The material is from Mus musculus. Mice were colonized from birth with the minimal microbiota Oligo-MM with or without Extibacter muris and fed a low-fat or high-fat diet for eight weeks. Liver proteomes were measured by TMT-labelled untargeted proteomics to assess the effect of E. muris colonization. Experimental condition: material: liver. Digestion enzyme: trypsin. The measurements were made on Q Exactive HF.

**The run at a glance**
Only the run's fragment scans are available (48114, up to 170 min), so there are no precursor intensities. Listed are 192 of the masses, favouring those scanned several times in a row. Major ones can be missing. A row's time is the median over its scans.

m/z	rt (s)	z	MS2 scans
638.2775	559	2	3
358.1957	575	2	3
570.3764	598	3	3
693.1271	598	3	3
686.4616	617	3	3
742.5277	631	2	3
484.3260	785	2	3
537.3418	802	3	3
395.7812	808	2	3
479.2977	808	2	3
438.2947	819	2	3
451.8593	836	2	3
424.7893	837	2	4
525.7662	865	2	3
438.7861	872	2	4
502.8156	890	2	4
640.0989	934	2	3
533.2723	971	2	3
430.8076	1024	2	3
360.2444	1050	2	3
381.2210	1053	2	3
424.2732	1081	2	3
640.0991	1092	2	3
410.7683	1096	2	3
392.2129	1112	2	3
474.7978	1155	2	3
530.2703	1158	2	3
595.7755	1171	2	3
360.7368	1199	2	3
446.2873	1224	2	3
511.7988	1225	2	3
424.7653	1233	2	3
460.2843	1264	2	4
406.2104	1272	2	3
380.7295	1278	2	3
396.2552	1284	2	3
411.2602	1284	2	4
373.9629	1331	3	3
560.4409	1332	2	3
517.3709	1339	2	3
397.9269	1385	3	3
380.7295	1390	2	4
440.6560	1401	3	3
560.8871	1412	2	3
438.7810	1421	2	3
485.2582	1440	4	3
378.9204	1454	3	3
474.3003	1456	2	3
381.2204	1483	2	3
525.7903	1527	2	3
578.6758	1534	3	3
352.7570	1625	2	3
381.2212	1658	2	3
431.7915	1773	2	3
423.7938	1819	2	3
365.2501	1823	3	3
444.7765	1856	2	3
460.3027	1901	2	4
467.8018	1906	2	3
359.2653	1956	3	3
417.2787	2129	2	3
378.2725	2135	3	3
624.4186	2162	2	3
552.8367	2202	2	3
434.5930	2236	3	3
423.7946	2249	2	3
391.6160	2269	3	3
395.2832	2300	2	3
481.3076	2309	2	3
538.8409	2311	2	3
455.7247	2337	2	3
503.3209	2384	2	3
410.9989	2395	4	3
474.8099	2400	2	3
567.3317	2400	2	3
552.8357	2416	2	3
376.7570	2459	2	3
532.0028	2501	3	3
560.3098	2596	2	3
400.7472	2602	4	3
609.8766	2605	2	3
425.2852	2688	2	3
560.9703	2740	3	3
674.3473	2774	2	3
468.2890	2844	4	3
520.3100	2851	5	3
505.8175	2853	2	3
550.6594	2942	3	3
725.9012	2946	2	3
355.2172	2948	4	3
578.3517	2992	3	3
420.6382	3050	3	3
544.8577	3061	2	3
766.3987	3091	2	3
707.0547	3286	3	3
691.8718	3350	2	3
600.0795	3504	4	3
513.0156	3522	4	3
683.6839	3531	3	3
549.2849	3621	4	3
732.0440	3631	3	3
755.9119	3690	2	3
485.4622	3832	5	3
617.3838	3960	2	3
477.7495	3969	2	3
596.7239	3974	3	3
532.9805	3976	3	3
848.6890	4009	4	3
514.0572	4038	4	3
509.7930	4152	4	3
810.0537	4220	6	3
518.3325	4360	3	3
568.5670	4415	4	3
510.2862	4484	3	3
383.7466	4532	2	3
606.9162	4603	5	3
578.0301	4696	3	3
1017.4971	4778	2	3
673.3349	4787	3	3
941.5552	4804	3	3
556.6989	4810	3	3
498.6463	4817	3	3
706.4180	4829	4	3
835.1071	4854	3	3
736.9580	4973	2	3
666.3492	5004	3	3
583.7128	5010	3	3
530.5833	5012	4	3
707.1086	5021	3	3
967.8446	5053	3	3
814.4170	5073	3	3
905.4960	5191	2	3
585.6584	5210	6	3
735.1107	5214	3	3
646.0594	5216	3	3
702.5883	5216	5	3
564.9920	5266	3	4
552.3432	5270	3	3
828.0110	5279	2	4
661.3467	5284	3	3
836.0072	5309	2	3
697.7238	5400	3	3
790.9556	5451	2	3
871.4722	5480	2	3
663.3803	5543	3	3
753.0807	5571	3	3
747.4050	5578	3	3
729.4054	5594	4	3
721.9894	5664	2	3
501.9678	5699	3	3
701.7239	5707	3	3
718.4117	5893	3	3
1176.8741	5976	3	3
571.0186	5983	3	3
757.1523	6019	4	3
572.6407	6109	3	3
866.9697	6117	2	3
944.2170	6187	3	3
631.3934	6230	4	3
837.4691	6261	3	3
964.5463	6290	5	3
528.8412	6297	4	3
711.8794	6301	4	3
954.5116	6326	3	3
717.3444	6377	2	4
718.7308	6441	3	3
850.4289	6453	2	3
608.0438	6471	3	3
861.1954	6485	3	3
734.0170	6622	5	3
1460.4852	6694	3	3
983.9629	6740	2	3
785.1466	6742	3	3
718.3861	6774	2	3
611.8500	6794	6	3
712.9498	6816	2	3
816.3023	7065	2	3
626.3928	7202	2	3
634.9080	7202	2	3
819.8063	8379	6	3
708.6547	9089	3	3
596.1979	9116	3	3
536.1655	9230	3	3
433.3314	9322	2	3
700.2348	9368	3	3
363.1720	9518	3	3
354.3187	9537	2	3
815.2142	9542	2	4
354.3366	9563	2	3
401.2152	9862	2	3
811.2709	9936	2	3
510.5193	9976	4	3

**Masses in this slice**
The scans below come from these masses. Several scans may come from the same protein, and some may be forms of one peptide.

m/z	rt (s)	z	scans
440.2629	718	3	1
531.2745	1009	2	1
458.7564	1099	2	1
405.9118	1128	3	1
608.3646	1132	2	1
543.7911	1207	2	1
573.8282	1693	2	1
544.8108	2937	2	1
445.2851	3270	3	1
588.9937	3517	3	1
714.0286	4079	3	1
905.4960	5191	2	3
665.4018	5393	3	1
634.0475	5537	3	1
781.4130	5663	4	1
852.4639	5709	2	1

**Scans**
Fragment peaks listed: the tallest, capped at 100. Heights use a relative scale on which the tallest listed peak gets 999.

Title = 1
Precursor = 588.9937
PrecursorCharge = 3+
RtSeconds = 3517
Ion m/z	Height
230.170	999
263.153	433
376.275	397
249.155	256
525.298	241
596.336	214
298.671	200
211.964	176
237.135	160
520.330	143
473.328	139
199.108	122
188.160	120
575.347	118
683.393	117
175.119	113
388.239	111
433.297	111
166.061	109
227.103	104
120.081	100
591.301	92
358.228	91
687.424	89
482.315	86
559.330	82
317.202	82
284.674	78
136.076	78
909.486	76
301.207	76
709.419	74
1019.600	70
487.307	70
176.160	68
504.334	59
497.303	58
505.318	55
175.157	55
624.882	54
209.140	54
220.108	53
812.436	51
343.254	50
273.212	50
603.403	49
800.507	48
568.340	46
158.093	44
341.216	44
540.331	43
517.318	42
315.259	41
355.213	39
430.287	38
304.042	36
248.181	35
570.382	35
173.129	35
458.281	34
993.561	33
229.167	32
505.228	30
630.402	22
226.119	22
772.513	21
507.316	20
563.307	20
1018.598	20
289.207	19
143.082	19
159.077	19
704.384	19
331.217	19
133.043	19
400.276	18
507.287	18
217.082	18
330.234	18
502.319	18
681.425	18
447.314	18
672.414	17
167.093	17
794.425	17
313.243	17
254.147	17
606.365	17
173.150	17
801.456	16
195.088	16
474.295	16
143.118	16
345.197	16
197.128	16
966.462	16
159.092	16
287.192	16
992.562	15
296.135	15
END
Proposed sequence: (tmt)-ASHALFPEYSGK(tmt) - 0.99
Peaks accounted for: 230.170 -> cleaved tag, 263.153 -> b(3)++, 376.275 -> y(1), 525.298 -> b(3), 596.336 -> b(4), 298.671 -> b(4)++, 520.330 -> y(3), 683.393 -> y(4), 388.239 -> b(2), 433.297 -> y(2), 120.081 -> imm. F, 136.076 -> imm. Y, 909.486 -> y(6), 301.207 -> b(1), 709.419 -> b(5), 497.303 -> a(3), 812.436 -> y(5), 273.212 -> a(1), 568.340 -> a(4), 355.213 -> b(5)++, 507.287 -> b(3)-H2O, 502.319 -> y(3)-H2O, 681.425 -> a(5), 794.425 -> y(5)-H2O, 254.147 -> b(3)-H2O++, 296.135 -> int SHA

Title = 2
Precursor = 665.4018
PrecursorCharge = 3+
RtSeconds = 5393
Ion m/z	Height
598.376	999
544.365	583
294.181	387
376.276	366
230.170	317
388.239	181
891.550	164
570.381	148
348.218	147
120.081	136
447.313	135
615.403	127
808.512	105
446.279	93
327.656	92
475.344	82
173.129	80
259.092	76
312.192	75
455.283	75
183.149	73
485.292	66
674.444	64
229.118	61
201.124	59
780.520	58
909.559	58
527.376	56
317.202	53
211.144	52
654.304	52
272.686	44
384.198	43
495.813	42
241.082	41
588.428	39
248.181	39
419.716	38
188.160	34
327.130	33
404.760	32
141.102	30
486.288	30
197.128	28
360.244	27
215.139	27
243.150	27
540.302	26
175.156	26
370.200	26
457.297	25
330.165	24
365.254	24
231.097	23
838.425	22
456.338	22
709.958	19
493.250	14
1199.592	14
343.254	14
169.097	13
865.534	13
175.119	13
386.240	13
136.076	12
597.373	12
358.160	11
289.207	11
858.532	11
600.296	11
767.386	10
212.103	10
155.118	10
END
Proposed sequence: (tmt)-SAPLPLTVEELAPAK(tmt) - 0.99
Peaks accounted for: 598.376 -> b(4), 544.365 -> y(3), 294.181 -> int PLT-H2O, 376.276 -> y(1), 230.170 -> cleaved tag, 388.239 -> b(2), 891.550 -> b(7)-H2O, 570.381 -> a(4), 447.313 -> y(2), 615.403 -> y(4), 808.512 -> b(6), 173.129 -> int TV-CO, 259.092 -> int EE, 312.192 -> int PLT, 183.149 -> int PL-CO, 485.292 -> b(3), 229.118 -> int VE, 201.124 -> int TV, 780.520 -> a(6), 909.559 -> b(7), 317.202 -> b(1), 211.144 -> int PL, 272.686 -> y(3)++, 241.082 -> int EE-H2O, 141.102 -> int AP-CO, 197.128 -> int LT-H2O, 360.244 -> a(2), 215.139 -> int LT, 540.302 -> int PLTVE, 457.297 -> a(3), 330.165 -> int TVE, 231.097 -> int EE-CO, 169.097 -> int AP, 358.160 -> int VEE, 289.207 -> a(1)
Probably co-isolated: (tmt)-DHGDLAFVDVPNDSSFQIVK(tmt), charge 4, m/z 666.10; its peaks: 475.344 -> y(2), 588.428 -> y(3), 654.304 -> b(4), 767.386 -> b(5), 838.425 -> b(6), 1199.592 -> b(9)

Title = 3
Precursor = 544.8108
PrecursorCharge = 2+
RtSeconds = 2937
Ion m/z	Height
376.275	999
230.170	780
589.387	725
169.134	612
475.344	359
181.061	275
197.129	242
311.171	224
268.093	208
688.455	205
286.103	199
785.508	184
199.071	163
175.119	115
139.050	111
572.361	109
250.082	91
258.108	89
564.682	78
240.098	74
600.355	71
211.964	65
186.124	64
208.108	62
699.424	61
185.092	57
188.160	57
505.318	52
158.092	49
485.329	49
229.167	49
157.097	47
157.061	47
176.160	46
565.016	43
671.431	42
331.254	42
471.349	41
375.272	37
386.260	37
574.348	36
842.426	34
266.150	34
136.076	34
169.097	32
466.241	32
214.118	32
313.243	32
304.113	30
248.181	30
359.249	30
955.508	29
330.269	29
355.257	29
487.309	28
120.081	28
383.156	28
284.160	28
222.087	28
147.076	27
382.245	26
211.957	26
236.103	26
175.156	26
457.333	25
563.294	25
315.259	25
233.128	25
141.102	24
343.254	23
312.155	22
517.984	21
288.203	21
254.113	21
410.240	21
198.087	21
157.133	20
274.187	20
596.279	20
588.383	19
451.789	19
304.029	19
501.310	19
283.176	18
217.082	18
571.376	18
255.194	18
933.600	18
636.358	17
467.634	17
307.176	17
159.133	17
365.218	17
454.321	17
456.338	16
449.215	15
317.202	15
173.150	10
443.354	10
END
Proposed sequence: (ac)-SSSPVNVK(tmt) - 0.99
Peaks accounted for: 376.275 -> y(1), 230.170 -> cleaved tag, 589.387 -> y(3), 475.344 -> y(2), 311.171 -> int PVN, 688.455 -> y(4), 286.103 -> b(3)-H2O, 785.508 -> y(5), 199.071 -> b(2)-H2O, 572.361 -> y(3)-NH3, 671.431 -> y(4)-NH3, 266.150 -> int SPV-H2O, 304.113 -> b(3), 359.249 -> y(1)-NH3, 383.156 -> b(4)-H2O, 284.160 -> int SPV, 457.333 -> y(2)-H2O, 410.240 -> int PVNV, 217.082 -> b(2), 571.376 -> y(3)-H2O

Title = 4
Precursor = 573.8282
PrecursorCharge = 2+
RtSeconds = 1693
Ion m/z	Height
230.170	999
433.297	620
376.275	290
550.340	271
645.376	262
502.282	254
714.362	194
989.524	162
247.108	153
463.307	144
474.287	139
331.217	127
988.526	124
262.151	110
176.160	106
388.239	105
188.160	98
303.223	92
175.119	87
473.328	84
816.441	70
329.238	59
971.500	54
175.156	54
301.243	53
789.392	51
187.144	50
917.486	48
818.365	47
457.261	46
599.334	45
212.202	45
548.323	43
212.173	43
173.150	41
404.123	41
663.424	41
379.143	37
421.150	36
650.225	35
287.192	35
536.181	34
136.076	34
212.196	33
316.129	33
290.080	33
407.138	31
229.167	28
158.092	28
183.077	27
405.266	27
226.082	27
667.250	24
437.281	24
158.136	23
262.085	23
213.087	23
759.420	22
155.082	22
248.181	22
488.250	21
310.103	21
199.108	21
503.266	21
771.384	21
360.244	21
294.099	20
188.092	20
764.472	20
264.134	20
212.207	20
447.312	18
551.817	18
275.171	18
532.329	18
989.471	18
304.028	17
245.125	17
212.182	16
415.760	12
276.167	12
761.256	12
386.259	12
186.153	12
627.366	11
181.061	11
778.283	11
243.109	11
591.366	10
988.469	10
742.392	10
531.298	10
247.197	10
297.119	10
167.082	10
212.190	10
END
Proposed sequence: (tmt)-TGNPN(deam)GK(tmt) - 0.99
Peaks accounted for: 230.170 -> cleaved tag, 433.297 -> y(2), 376.275 -> y(1), 645.376 -> y(4), 502.282 -> b(3), 714.362 -> b(5), 474.287 -> a(3), 331.217 -> b(1), 388.239 -> b(2), 303.223 -> a(1), 816.441 -> y(6), 599.334 -> b(4), 548.323 -> y(3), 759.420 -> y(5), 771.384 -> b(6), 360.244 -> a(2), 627.366 -> y(4)-H2O, 742.392 -> y(5)-NH3, 531.298 -> y(3)-NH3

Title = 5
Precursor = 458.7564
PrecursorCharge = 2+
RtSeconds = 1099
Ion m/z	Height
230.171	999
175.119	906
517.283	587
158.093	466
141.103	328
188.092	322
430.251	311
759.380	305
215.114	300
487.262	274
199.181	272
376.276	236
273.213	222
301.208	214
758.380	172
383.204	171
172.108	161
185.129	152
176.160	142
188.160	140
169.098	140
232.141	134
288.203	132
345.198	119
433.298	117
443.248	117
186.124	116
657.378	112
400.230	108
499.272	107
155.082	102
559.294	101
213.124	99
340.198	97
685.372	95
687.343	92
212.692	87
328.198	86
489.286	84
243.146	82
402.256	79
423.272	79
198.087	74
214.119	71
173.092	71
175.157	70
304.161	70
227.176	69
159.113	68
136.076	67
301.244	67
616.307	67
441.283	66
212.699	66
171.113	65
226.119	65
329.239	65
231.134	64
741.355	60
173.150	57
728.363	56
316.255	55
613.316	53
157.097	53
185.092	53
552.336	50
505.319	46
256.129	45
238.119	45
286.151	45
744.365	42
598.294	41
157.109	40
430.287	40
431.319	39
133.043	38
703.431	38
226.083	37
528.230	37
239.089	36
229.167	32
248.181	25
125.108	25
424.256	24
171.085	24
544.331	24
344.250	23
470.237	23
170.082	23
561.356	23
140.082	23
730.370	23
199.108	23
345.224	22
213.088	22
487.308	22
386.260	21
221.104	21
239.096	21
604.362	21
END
Proposed sequence: (tmt)-AESPAGR - 0.95
Peaks accounted for: 230.171 -> cleaved tag, 175.119 -> y(1), 517.283 -> b(3), 158.093 -> y(1)-NH3, 430.251 -> b(2), 215.114 -> y(2)-NH3, 487.262 -> y(5), 273.213 -> a(1), 301.208 -> b(1), 383.204 -> y(4)-NH3, 232.141 -> y(2), 657.378 -> a(5), 400.230 -> y(4), 499.272 -> b(3)-H2O, 685.372 -> b(5), 489.286 -> a(3), 402.256 -> a(2), 616.307 -> y(6), 226.119 -> int PAG, 256.129 -> int SPA, 238.119 -> int SPA-H2O, 286.151 -> y(3)-NH3, 598.294 -> y(6)-H2O, 157.109 -> y(1)-H2O, 470.237 -> y(5)-NH3

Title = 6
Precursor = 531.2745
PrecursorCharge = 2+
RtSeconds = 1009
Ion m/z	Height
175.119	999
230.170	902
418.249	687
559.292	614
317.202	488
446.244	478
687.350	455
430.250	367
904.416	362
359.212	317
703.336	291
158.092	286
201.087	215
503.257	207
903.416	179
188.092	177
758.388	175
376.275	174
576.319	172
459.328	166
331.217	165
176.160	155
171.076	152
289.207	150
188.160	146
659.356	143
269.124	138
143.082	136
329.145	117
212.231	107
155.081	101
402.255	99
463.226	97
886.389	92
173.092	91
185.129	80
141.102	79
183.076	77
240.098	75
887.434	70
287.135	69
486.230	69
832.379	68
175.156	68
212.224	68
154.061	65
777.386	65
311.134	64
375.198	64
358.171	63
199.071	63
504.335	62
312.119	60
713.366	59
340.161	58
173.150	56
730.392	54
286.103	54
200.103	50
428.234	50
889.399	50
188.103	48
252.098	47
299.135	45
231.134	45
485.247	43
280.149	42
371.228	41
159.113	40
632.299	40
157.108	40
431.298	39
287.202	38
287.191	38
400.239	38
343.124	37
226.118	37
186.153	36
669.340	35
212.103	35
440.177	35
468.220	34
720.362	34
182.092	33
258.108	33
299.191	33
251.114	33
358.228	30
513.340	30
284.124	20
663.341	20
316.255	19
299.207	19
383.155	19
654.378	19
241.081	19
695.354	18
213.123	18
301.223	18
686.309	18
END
Proposed sequence: (tmt)-EAEQAER - 0.99
Peaks accounted for: 175.119 -> y(1), 230.170 -> cleaved tag, 559.292 -> b(3), 687.350 -> b(4), 430.250 -> b(2), 359.212 -> b(1), 703.336 -> y(6), 158.092 -> y(1)-NH3, 503.257 -> y(4), 758.388 -> b(5), 331.217 -> a(1), 659.356 -> a(4), 329.145 -> int AEQ, 402.255 -> a(2), 887.434 -> b(6), 287.135 -> y(2)-NH3, 486.230 -> y(4)-NH3, 311.134 -> int AEQ-H2O, 375.198 -> y(3), 358.171 -> y(3)-NH3, 730.392 -> a(5), 485.247 -> y(4)-H2O, 632.299 -> y(5), 157.108 -> y(1)-H2O, 669.340 -> b(4)-H2O, 686.309 -> y(6)-NH3

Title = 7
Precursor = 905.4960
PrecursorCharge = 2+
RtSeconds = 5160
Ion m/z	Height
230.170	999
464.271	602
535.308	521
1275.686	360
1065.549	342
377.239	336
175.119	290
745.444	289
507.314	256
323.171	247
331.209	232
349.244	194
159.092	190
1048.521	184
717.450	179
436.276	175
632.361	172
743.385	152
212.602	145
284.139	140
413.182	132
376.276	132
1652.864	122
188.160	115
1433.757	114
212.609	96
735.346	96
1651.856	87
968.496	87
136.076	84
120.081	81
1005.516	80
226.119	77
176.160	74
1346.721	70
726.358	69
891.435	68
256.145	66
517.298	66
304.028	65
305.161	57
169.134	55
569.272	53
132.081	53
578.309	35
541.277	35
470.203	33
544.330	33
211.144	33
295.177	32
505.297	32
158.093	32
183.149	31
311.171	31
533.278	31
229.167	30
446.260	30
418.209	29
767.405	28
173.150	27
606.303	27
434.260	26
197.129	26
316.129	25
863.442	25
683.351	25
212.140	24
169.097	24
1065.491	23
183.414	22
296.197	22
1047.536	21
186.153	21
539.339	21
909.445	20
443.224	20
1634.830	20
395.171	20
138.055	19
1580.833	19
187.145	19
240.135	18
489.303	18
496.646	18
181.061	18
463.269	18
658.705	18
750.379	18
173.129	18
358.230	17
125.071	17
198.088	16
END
Proposed sequence: (tmt)-FSAPLPPQPWEGVR - 0.99
Peaks accounted for: 230.170 -> cleaved tag, 464.271 -> b(2), 535.308 -> b(3), 1275.686 -> y(11), 1065.549 -> y(9), 377.239 -> b(1), 175.119 -> y(1), 745.444 -> b(5), 507.314 -> a(3), 323.171 -> int PPQ, 331.209 -> y(3), 349.244 -> a(1), 159.092 -> imm. W, 1048.521 -> y(9)-NH3, 717.450 -> a(5), 436.276 -> a(2), 632.361 -> b(4), 743.385 -> y(6), 284.139 -> int PW, 413.182 -> int PWE, 1433.757 -> y(13), 735.346 -> int PPQPWE, 968.496 -> y(8), 120.081 -> imm. F, 226.119 -> int PQ, 1346.721 -> y(12), 726.358 -> y(6)-NH3, 256.145 -> int PW-CO, 517.298 -> b(3)-H2O, 569.272 -> int PWEGV, 470.203 -> int PWEG, 211.144 -> int PL, 158.093 -> y(1)-NH3, 183.149 -> int PL-CO, 533.278 -> y(9)++, 446.260 -> b(2)-H2O, 606.303 -> int PPQPW, 316.129 -> int WE, 169.097 -> int AP, 1047.536 -> y(9)-H2O, 443.224 -> y(4)-NH3, 395.171 -> int PWE-H2O

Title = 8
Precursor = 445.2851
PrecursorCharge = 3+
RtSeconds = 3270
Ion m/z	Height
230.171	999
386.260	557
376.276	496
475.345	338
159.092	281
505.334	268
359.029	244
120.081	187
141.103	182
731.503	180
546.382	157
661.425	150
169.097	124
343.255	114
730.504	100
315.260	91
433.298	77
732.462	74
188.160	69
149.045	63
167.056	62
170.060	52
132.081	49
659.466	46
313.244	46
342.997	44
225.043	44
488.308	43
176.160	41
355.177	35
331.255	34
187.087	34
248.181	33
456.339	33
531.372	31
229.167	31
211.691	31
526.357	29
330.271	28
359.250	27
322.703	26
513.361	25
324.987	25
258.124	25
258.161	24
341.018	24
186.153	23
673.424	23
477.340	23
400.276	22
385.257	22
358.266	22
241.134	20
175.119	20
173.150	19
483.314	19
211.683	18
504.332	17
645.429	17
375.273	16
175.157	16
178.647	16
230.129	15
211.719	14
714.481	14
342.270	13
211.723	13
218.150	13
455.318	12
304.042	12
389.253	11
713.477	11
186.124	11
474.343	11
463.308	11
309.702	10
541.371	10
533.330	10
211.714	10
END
Proposed sequence: FK(tmt)PAWVK(tmt) - 0.98
Peaks accounted for: 230.171 -> cleaved tag, 376.276 -> y(1), 475.345 -> y(2), 159.092 -> imm. W, 505.334 -> b(2), 120.081 -> imm. F, 661.425 -> y(3), 732.462 -> y(4), 488.308 -> b(2)-NH3, 355.177 -> int PAW, 526.357 -> int K(tmt)PA, 359.250 -> y(1)-NH3, 322.703 -> y(3)-NH3++, 673.424 -> b(4), 477.340 -> a(2), 358.266 -> y(1)-H2O, 645.429 -> a(4)

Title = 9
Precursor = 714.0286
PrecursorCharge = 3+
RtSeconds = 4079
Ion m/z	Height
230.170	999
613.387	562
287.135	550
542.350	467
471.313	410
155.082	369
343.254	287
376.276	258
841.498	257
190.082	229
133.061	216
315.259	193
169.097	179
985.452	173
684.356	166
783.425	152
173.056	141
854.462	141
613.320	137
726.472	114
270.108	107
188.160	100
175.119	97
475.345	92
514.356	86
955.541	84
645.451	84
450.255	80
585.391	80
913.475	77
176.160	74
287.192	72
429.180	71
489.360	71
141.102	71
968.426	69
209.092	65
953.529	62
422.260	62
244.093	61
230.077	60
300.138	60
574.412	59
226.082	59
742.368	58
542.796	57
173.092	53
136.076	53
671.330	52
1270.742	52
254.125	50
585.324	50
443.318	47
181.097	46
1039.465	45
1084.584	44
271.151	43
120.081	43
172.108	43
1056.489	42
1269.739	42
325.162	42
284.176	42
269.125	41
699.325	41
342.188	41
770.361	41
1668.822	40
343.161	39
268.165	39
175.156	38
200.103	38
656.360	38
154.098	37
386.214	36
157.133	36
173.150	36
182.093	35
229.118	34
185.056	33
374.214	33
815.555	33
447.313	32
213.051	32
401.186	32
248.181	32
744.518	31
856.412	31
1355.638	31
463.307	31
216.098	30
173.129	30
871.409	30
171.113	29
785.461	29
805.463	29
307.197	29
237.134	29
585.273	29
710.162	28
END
Proposed sequence: (tmt)-LQAALDNEAGGRPAMEPGN - 0.99
Peaks accounted for: 230.170 -> cleaved tag, 613.387 -> b(4), 287.135 -> y(3), 542.350 -> b(3), 471.313 -> b(2), 155.082 -> int PG, 343.254 -> b(1), 841.498 -> b(6), 190.082 -> y(2), 133.061 -> y(1), 315.259 -> a(1), 169.097 -> int PA, 985.452 -> y(10), 173.056 -> y(2)-NH3, 726.472 -> b(5), 270.108 -> y(3)-NH3, 514.356 -> a(3), 955.541 -> b(7), 585.391 -> a(4), 429.180 -> int PAME, 141.102 -> int PA-CO, 968.426 -> y(10)-NH3, 244.093 -> int NE, 230.077 -> int DN, 300.138 -> int PAM, 226.082 -> int NE-H2O, 443.318 -> a(2), 1039.465 -> y(11)-NH3, 1084.584 -> b(8), 271.151 -> int GGR, 172.108 -> int QA-CO, 1056.489 -> y(11), 269.125 -> y(3)-H2O, 342.188 -> int AGGR, 343.161 -> int LDN, 200.103 -> int QA, 229.118 -> int LD, 216.098 -> int NE-CO, 871.409 -> y(8)

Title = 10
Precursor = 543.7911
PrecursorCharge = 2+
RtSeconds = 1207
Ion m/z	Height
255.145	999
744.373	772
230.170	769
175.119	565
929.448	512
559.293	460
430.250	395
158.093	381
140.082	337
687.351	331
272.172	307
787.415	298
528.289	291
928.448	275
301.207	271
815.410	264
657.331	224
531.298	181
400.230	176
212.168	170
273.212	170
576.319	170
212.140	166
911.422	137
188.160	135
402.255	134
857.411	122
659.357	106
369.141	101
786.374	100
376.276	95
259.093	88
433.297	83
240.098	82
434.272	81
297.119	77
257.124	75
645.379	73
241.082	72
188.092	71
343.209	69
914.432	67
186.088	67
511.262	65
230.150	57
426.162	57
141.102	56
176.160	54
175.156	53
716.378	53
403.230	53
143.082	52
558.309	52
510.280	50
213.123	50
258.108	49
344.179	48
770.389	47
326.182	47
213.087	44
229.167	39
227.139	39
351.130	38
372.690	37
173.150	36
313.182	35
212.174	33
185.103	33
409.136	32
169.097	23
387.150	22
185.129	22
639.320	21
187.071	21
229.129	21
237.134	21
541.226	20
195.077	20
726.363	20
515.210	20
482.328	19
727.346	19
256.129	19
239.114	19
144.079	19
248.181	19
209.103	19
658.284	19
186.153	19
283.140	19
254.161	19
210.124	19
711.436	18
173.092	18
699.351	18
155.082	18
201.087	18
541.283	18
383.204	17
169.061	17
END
Proposed sequence: (tmt)-AEEQGAPR - 0.99
Peaks accounted for: 255.145 -> y(2)-NH3, 744.373 -> b(5), 230.170 -> cleaved tag, 175.119 -> y(1), 559.293 -> b(3), 430.250 -> b(2), 158.093 -> y(1)-NH3, 687.351 -> b(4), 272.172 -> y(2), 787.415 -> a(6), 528.289 -> y(5), 301.207 -> b(1), 815.410 -> b(6), 657.331 -> y(6), 531.298 -> a(3), 400.230 -> y(4), 273.212 -> a(1), 402.255 -> a(2), 659.357 -> a(4), 369.141 -> int EEQ-H2O, 786.374 -> y(7), 259.093 -> int EE, 240.098 -> int EQ-H2O, 257.124 -> int QGA, 241.082 -> int EE-H2O, 343.209 -> y(3), 186.088 -> int QG, 511.262 -> y(5)-NH3, 141.102 -> int AP-CO, 716.378 -> a(5), 258.108 -> int EQ, 326.182 -> y(3)-NH3, 169.097 -> int AP, 387.150 -> int EEQ, 639.320 -> y(6)-H2O, 726.363 -> b(5)-H2O, 727.346 -> b(5)-NH3, 254.161 -> y(2)-H2O, 541.283 -> b(3)-H2O, 383.204 -> y(4)-NH3

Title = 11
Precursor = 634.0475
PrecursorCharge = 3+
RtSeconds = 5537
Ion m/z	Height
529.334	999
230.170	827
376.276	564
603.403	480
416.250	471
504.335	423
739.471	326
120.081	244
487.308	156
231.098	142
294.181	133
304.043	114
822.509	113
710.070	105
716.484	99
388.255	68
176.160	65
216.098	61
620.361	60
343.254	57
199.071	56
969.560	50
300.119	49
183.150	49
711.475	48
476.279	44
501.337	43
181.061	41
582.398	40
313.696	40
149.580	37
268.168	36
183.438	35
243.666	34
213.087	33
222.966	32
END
Proposed sequence: (tmt)-WLPLTESQIVQK(tmt) - 0.99
Peaks accounted for: 529.334 -> b(2), 230.170 -> cleaved tag, 376.276 -> y(1), 603.403 -> y(3), 416.250 -> b(1), 504.335 -> y(2), 739.471 -> b(4), 487.308 -> y(2)-NH3, 231.098 -> int TE, 822.509 -> b(5)-H2O, 716.484 -> y(4), 388.255 -> a(1), 216.098 -> int SQ, 969.560 -> b(6), 711.475 -> a(4), 501.337 -> a(2), 213.087 -> int TE-H2O

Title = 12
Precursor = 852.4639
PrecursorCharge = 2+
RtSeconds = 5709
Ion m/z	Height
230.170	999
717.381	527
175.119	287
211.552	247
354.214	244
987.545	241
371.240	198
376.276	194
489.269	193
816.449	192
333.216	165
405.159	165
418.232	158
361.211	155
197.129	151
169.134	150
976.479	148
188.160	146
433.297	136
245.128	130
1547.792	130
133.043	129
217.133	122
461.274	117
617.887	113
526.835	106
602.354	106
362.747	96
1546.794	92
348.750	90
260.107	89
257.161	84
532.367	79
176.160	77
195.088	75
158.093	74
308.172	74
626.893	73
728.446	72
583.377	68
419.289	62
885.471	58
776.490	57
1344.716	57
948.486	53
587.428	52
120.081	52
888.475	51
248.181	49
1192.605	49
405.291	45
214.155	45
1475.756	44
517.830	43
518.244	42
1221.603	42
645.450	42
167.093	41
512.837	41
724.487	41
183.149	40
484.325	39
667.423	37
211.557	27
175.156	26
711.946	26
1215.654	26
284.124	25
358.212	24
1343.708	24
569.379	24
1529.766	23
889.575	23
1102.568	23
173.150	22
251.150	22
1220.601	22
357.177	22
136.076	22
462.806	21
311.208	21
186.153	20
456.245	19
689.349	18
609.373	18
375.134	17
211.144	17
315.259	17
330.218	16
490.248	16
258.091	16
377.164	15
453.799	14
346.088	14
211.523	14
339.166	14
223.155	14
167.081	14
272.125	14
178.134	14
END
Proposed sequence: (tmt)-MGALDVC(cam)PFIPVR - 0.99
Peaks accounted for: 230.170 -> cleaved tag, 717.381 -> b(5), 175.119 -> y(1), 354.214 -> y(3)-NH3, 987.545 -> y(8), 371.240 -> y(3), 489.269 -> b(3), 816.449 -> b(6), 333.216 -> a(1), 405.159 -> int C(cam)PF, 418.232 -> b(2), 361.211 -> b(1), 976.479 -> b(7), 133.043 -> imm. C(cam), 461.274 -> a(3), 602.354 -> b(4), 257.161 -> y(2)-NH3, 158.093 -> y(1)-NH3, 728.446 -> y(6), 948.486 -> a(7), 120.081 -> imm. F, 888.475 -> y(7), 1192.605 -> a(9), 518.244 -> int C(cam)PFI, 484.325 -> y(4), 1215.654 -> y(10), 358.212 -> int PFI, 1343.708 -> y(12), 1102.568 -> y(9), 1220.601 -> b(9), 357.177 -> int GALD, 375.134 -> int DVC(cam)

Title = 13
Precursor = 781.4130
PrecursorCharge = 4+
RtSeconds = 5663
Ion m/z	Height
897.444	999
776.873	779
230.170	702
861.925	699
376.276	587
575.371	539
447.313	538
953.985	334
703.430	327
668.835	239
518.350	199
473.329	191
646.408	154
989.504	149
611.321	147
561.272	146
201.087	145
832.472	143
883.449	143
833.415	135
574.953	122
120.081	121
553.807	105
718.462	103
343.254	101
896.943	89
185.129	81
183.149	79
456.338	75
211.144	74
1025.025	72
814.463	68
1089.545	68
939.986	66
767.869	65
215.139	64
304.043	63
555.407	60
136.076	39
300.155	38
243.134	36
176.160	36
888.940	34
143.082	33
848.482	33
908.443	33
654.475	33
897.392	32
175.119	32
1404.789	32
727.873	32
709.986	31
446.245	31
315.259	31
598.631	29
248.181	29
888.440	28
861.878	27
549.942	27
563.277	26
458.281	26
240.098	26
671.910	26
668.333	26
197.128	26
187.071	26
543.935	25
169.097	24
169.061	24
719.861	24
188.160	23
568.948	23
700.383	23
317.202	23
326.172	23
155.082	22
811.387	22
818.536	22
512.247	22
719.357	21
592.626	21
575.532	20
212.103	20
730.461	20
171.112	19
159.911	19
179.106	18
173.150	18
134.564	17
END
Proposed sequence: (tmt)-SEDSTK(tmt)DDTDLGALAAEIEGAGAAK(tmt) - 0.99
Peaks accounted for: 897.444 -> b(13)++, 776.873 -> b(10)++, 230.170 -> cleaved tag, 861.925 -> b(12)++, 376.276 -> y(1), 575.371 -> y(4), 447.313 -> y(2), 953.985 -> b(14)++, 703.430 -> y(6), 668.835 -> b(8)++, 518.350 -> y(3), 646.408 -> y(5), 989.504 -> b(15)++, 611.321 -> b(7)++, 561.272 -> b(3), 201.087 -> int AE, 832.472 -> y(7), 833.415 -> b(11)++, 553.807 -> b(6)++, 185.129 -> int AL, 1025.025 -> b(16)++, 814.463 -> y(7)-H2O, 1089.545 -> b(17)++, 767.869 -> b(10)-H2O++, 215.139 -> int EI-CO, 300.155 -> int IEG, 243.134 -> int EI, 888.940 -> b(13)-H2O++ iso1, 143.082 -> int AA, 446.245 -> b(2), 888.440 -> b(13)-H2O++, 187.071 -> int EG, 169.061 -> int EG-H2O, 719.861 -> b(9)++ iso1, 317.202 -> b(1), 719.357 -> b(9)++, 171.112 -> int LG

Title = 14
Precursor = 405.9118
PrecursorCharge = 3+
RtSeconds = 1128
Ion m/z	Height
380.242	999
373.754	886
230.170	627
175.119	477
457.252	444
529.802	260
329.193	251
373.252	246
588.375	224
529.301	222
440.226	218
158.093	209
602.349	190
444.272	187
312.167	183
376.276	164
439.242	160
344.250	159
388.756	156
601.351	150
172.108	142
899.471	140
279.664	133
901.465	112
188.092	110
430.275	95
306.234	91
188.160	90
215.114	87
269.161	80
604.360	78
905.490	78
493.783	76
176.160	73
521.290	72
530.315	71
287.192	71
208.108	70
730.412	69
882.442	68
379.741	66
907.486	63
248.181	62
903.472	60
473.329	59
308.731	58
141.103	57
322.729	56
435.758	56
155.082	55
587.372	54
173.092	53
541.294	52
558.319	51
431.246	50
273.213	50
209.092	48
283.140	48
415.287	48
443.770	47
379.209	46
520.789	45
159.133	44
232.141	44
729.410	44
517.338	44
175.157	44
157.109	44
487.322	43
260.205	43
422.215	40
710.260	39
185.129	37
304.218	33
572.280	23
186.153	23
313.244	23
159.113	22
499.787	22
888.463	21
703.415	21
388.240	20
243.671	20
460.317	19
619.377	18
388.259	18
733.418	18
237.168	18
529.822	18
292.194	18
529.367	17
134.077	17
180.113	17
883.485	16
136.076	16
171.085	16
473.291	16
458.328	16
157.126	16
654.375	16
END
Proposed sequence: (tmt)-GK(tmt)DQPGR - 0.99
Peaks accounted for: 380.242 -> b(3)++, 230.170 -> cleaved tag, 175.119 -> y(1), 457.252 -> y(4), 329.193 -> y(3), 440.226 -> y(4)-NH3, 158.093 -> y(1)-NH3, 444.272 -> b(4)++, 312.167 -> y(3)-NH3, 439.242 -> y(4)-H2O, 601.351 -> int K(tmt)DQ, 215.114 -> y(2)-NH3, 287.192 -> b(1), 322.729 -> b(2)++, 435.758 -> b(4)-NH3++, 283.140 -> int QPG, 232.141 -> y(2), 157.109 -> y(1)-H2O, 572.280 -> y(5)

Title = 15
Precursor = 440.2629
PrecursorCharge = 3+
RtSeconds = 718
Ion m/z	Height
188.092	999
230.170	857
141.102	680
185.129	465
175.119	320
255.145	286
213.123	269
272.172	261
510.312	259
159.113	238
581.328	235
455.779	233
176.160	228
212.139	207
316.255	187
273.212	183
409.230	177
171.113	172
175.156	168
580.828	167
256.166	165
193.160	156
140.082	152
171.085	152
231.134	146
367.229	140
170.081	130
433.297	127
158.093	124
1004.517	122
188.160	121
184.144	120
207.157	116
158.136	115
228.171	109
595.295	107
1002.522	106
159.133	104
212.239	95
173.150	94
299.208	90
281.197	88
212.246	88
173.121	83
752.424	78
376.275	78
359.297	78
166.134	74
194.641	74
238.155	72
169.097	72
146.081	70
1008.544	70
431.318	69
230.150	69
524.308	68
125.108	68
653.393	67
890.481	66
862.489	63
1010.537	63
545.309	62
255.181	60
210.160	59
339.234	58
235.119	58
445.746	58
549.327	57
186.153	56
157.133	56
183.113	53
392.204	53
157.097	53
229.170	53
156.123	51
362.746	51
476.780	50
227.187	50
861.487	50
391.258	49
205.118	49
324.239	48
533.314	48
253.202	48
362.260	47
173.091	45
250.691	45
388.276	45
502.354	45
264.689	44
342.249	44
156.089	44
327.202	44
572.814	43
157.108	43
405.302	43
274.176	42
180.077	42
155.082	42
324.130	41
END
Proposed sequence: (tmt)-HK(tmt)GEHPR - 0.99
Peaks accounted for: 230.170 -> cleaved tag, 175.119 -> y(1), 255.145 -> y(2)-NH3, 272.172 -> y(2), 455.779 -> b(4)++, 409.230 -> y(3), 367.229 -> b(1), 158.093 -> y(1)-NH3, 595.295 -> y(5), 524.308 -> b(5)++, 339.234 -> a(1), 392.204 -> y(3)-NH3, 362.746 -> b(2)++, 476.780 -> y(6)++, 391.258 -> b(3)++, 205.118 -> y(3)++, 157.108 -> y(1)-H2O

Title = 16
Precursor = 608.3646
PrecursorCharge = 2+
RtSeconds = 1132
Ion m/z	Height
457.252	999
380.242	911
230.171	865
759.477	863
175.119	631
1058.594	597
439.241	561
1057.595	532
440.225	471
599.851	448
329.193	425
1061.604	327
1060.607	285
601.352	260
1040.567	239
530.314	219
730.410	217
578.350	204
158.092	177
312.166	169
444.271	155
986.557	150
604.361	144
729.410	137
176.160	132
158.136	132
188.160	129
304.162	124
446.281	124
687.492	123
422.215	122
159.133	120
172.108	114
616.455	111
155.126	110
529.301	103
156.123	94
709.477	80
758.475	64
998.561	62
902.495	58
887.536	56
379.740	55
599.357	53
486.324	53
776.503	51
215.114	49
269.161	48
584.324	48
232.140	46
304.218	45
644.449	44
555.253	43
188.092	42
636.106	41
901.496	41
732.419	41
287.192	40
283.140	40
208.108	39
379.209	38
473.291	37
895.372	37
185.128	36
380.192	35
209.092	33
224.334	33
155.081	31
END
The same neutral mass as scan 14, at another charge and at about the same time. The peaks in common include that scan's b(1), b(4)++, y(1), y(2), y(3) and y(4).
Proposed sequence: (tmt)-GK(tmt)DQPGR - 0.99
Peaks accounted for: 457.252 -> y(4), 230.171 -> cleaved tag, 759.477 -> b(3), 175.119 -> y(1), 439.241 -> y(4)-H2O, 440.225 -> y(4)-NH3, 599.851 -> precursor-NH3++, 329.193 -> y(3), 601.352 -> int K(tmt)DQ, 158.092 -> y(1)-NH3, 312.166 -> y(3)-NH3, 444.271 -> b(4)++, 616.455 -> a(2), 887.536 -> b(4), 599.357 -> precursor-H2O++, 215.114 -> y(2)-NH3, 232.140 -> y(2), 644.449 -> b(2), 555.253 -> y(5)-NH3, 287.192 -> b(1), 283.140 -> int QPG

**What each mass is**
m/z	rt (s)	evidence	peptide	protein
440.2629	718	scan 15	(tmt)-HK(tmt)GEHPR	Ftcd
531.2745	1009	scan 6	(tmt)-EAEQAER	Acin1
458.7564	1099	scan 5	(tmt)-AESPAGR	Acin1
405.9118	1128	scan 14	(tmt)-GK(tmt)DQPGR	Ftcd
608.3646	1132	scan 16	(tmt)-GK(tmt)DQPGR	Ftcd
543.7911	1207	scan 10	(tmt)-AEEQGAPR	Acin1
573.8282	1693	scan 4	(tmt)-TGNPN(deam)GK(tmt)	Ces3a (or a close relative)
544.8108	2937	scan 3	(ac)-SSSPVNVK(tmt)	Hnrnpu
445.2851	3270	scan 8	FK(tmt)PAWVK(tmt)	Ces3a (or a close relative)
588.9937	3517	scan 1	(tmt)-ASHALFPEYSGK(tmt)	a variant or close relative of Acin1
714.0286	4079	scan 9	(tmt)-LQAALDNEAGGRPAMEPGN	Hnrnpu
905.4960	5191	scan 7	(tmt)-FSAPLPPQPWEGVR	Ces3a (or a close relative)
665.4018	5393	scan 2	(tmt)-SAPLPLTVEELAPAK(tmt)	a variant or close relative of Acin1
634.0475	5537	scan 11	(tmt)-WLPLTESQIVQK(tmt)	Acin1
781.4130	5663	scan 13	(tmt)-SEDSTK(tmt)DDTDLGALAAEIEGAGAAK(tmt)	Eif5b
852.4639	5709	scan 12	(tmt)-MGALDVC(cam)PFIPVR	Ftcd

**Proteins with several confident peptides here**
- Scans 1, 2, 5, 6, 10 and 11: 6 peptides of Apoptotic chromatin condensation inducer in the nucleus (Acin1, Q9JIX8) or of its close relatives.
- Scans 3 and 9: 2 peptides of Heterogeneous nuclear ribonucleoprotein U (Hnrnpu, Q8VEK3). These scans cover residues 2-9 and 38-56 of its 800 residues.
- Scans 4, 7 and 8: 3 peptides of Carboxylesterase 3A (Ces3a, Q63880). These scans cover residues 78-91, 451-457 and 506-512 of its 571 residues. Each could also come from a close relative.
- Scans 12, 14, 15 and 16: 3 peptides of Formimidoyltransferase-cyclodeaminase (Ftcd, Q91XD4). These scans cover residues 78-97 and 209-215 of its 541 residues.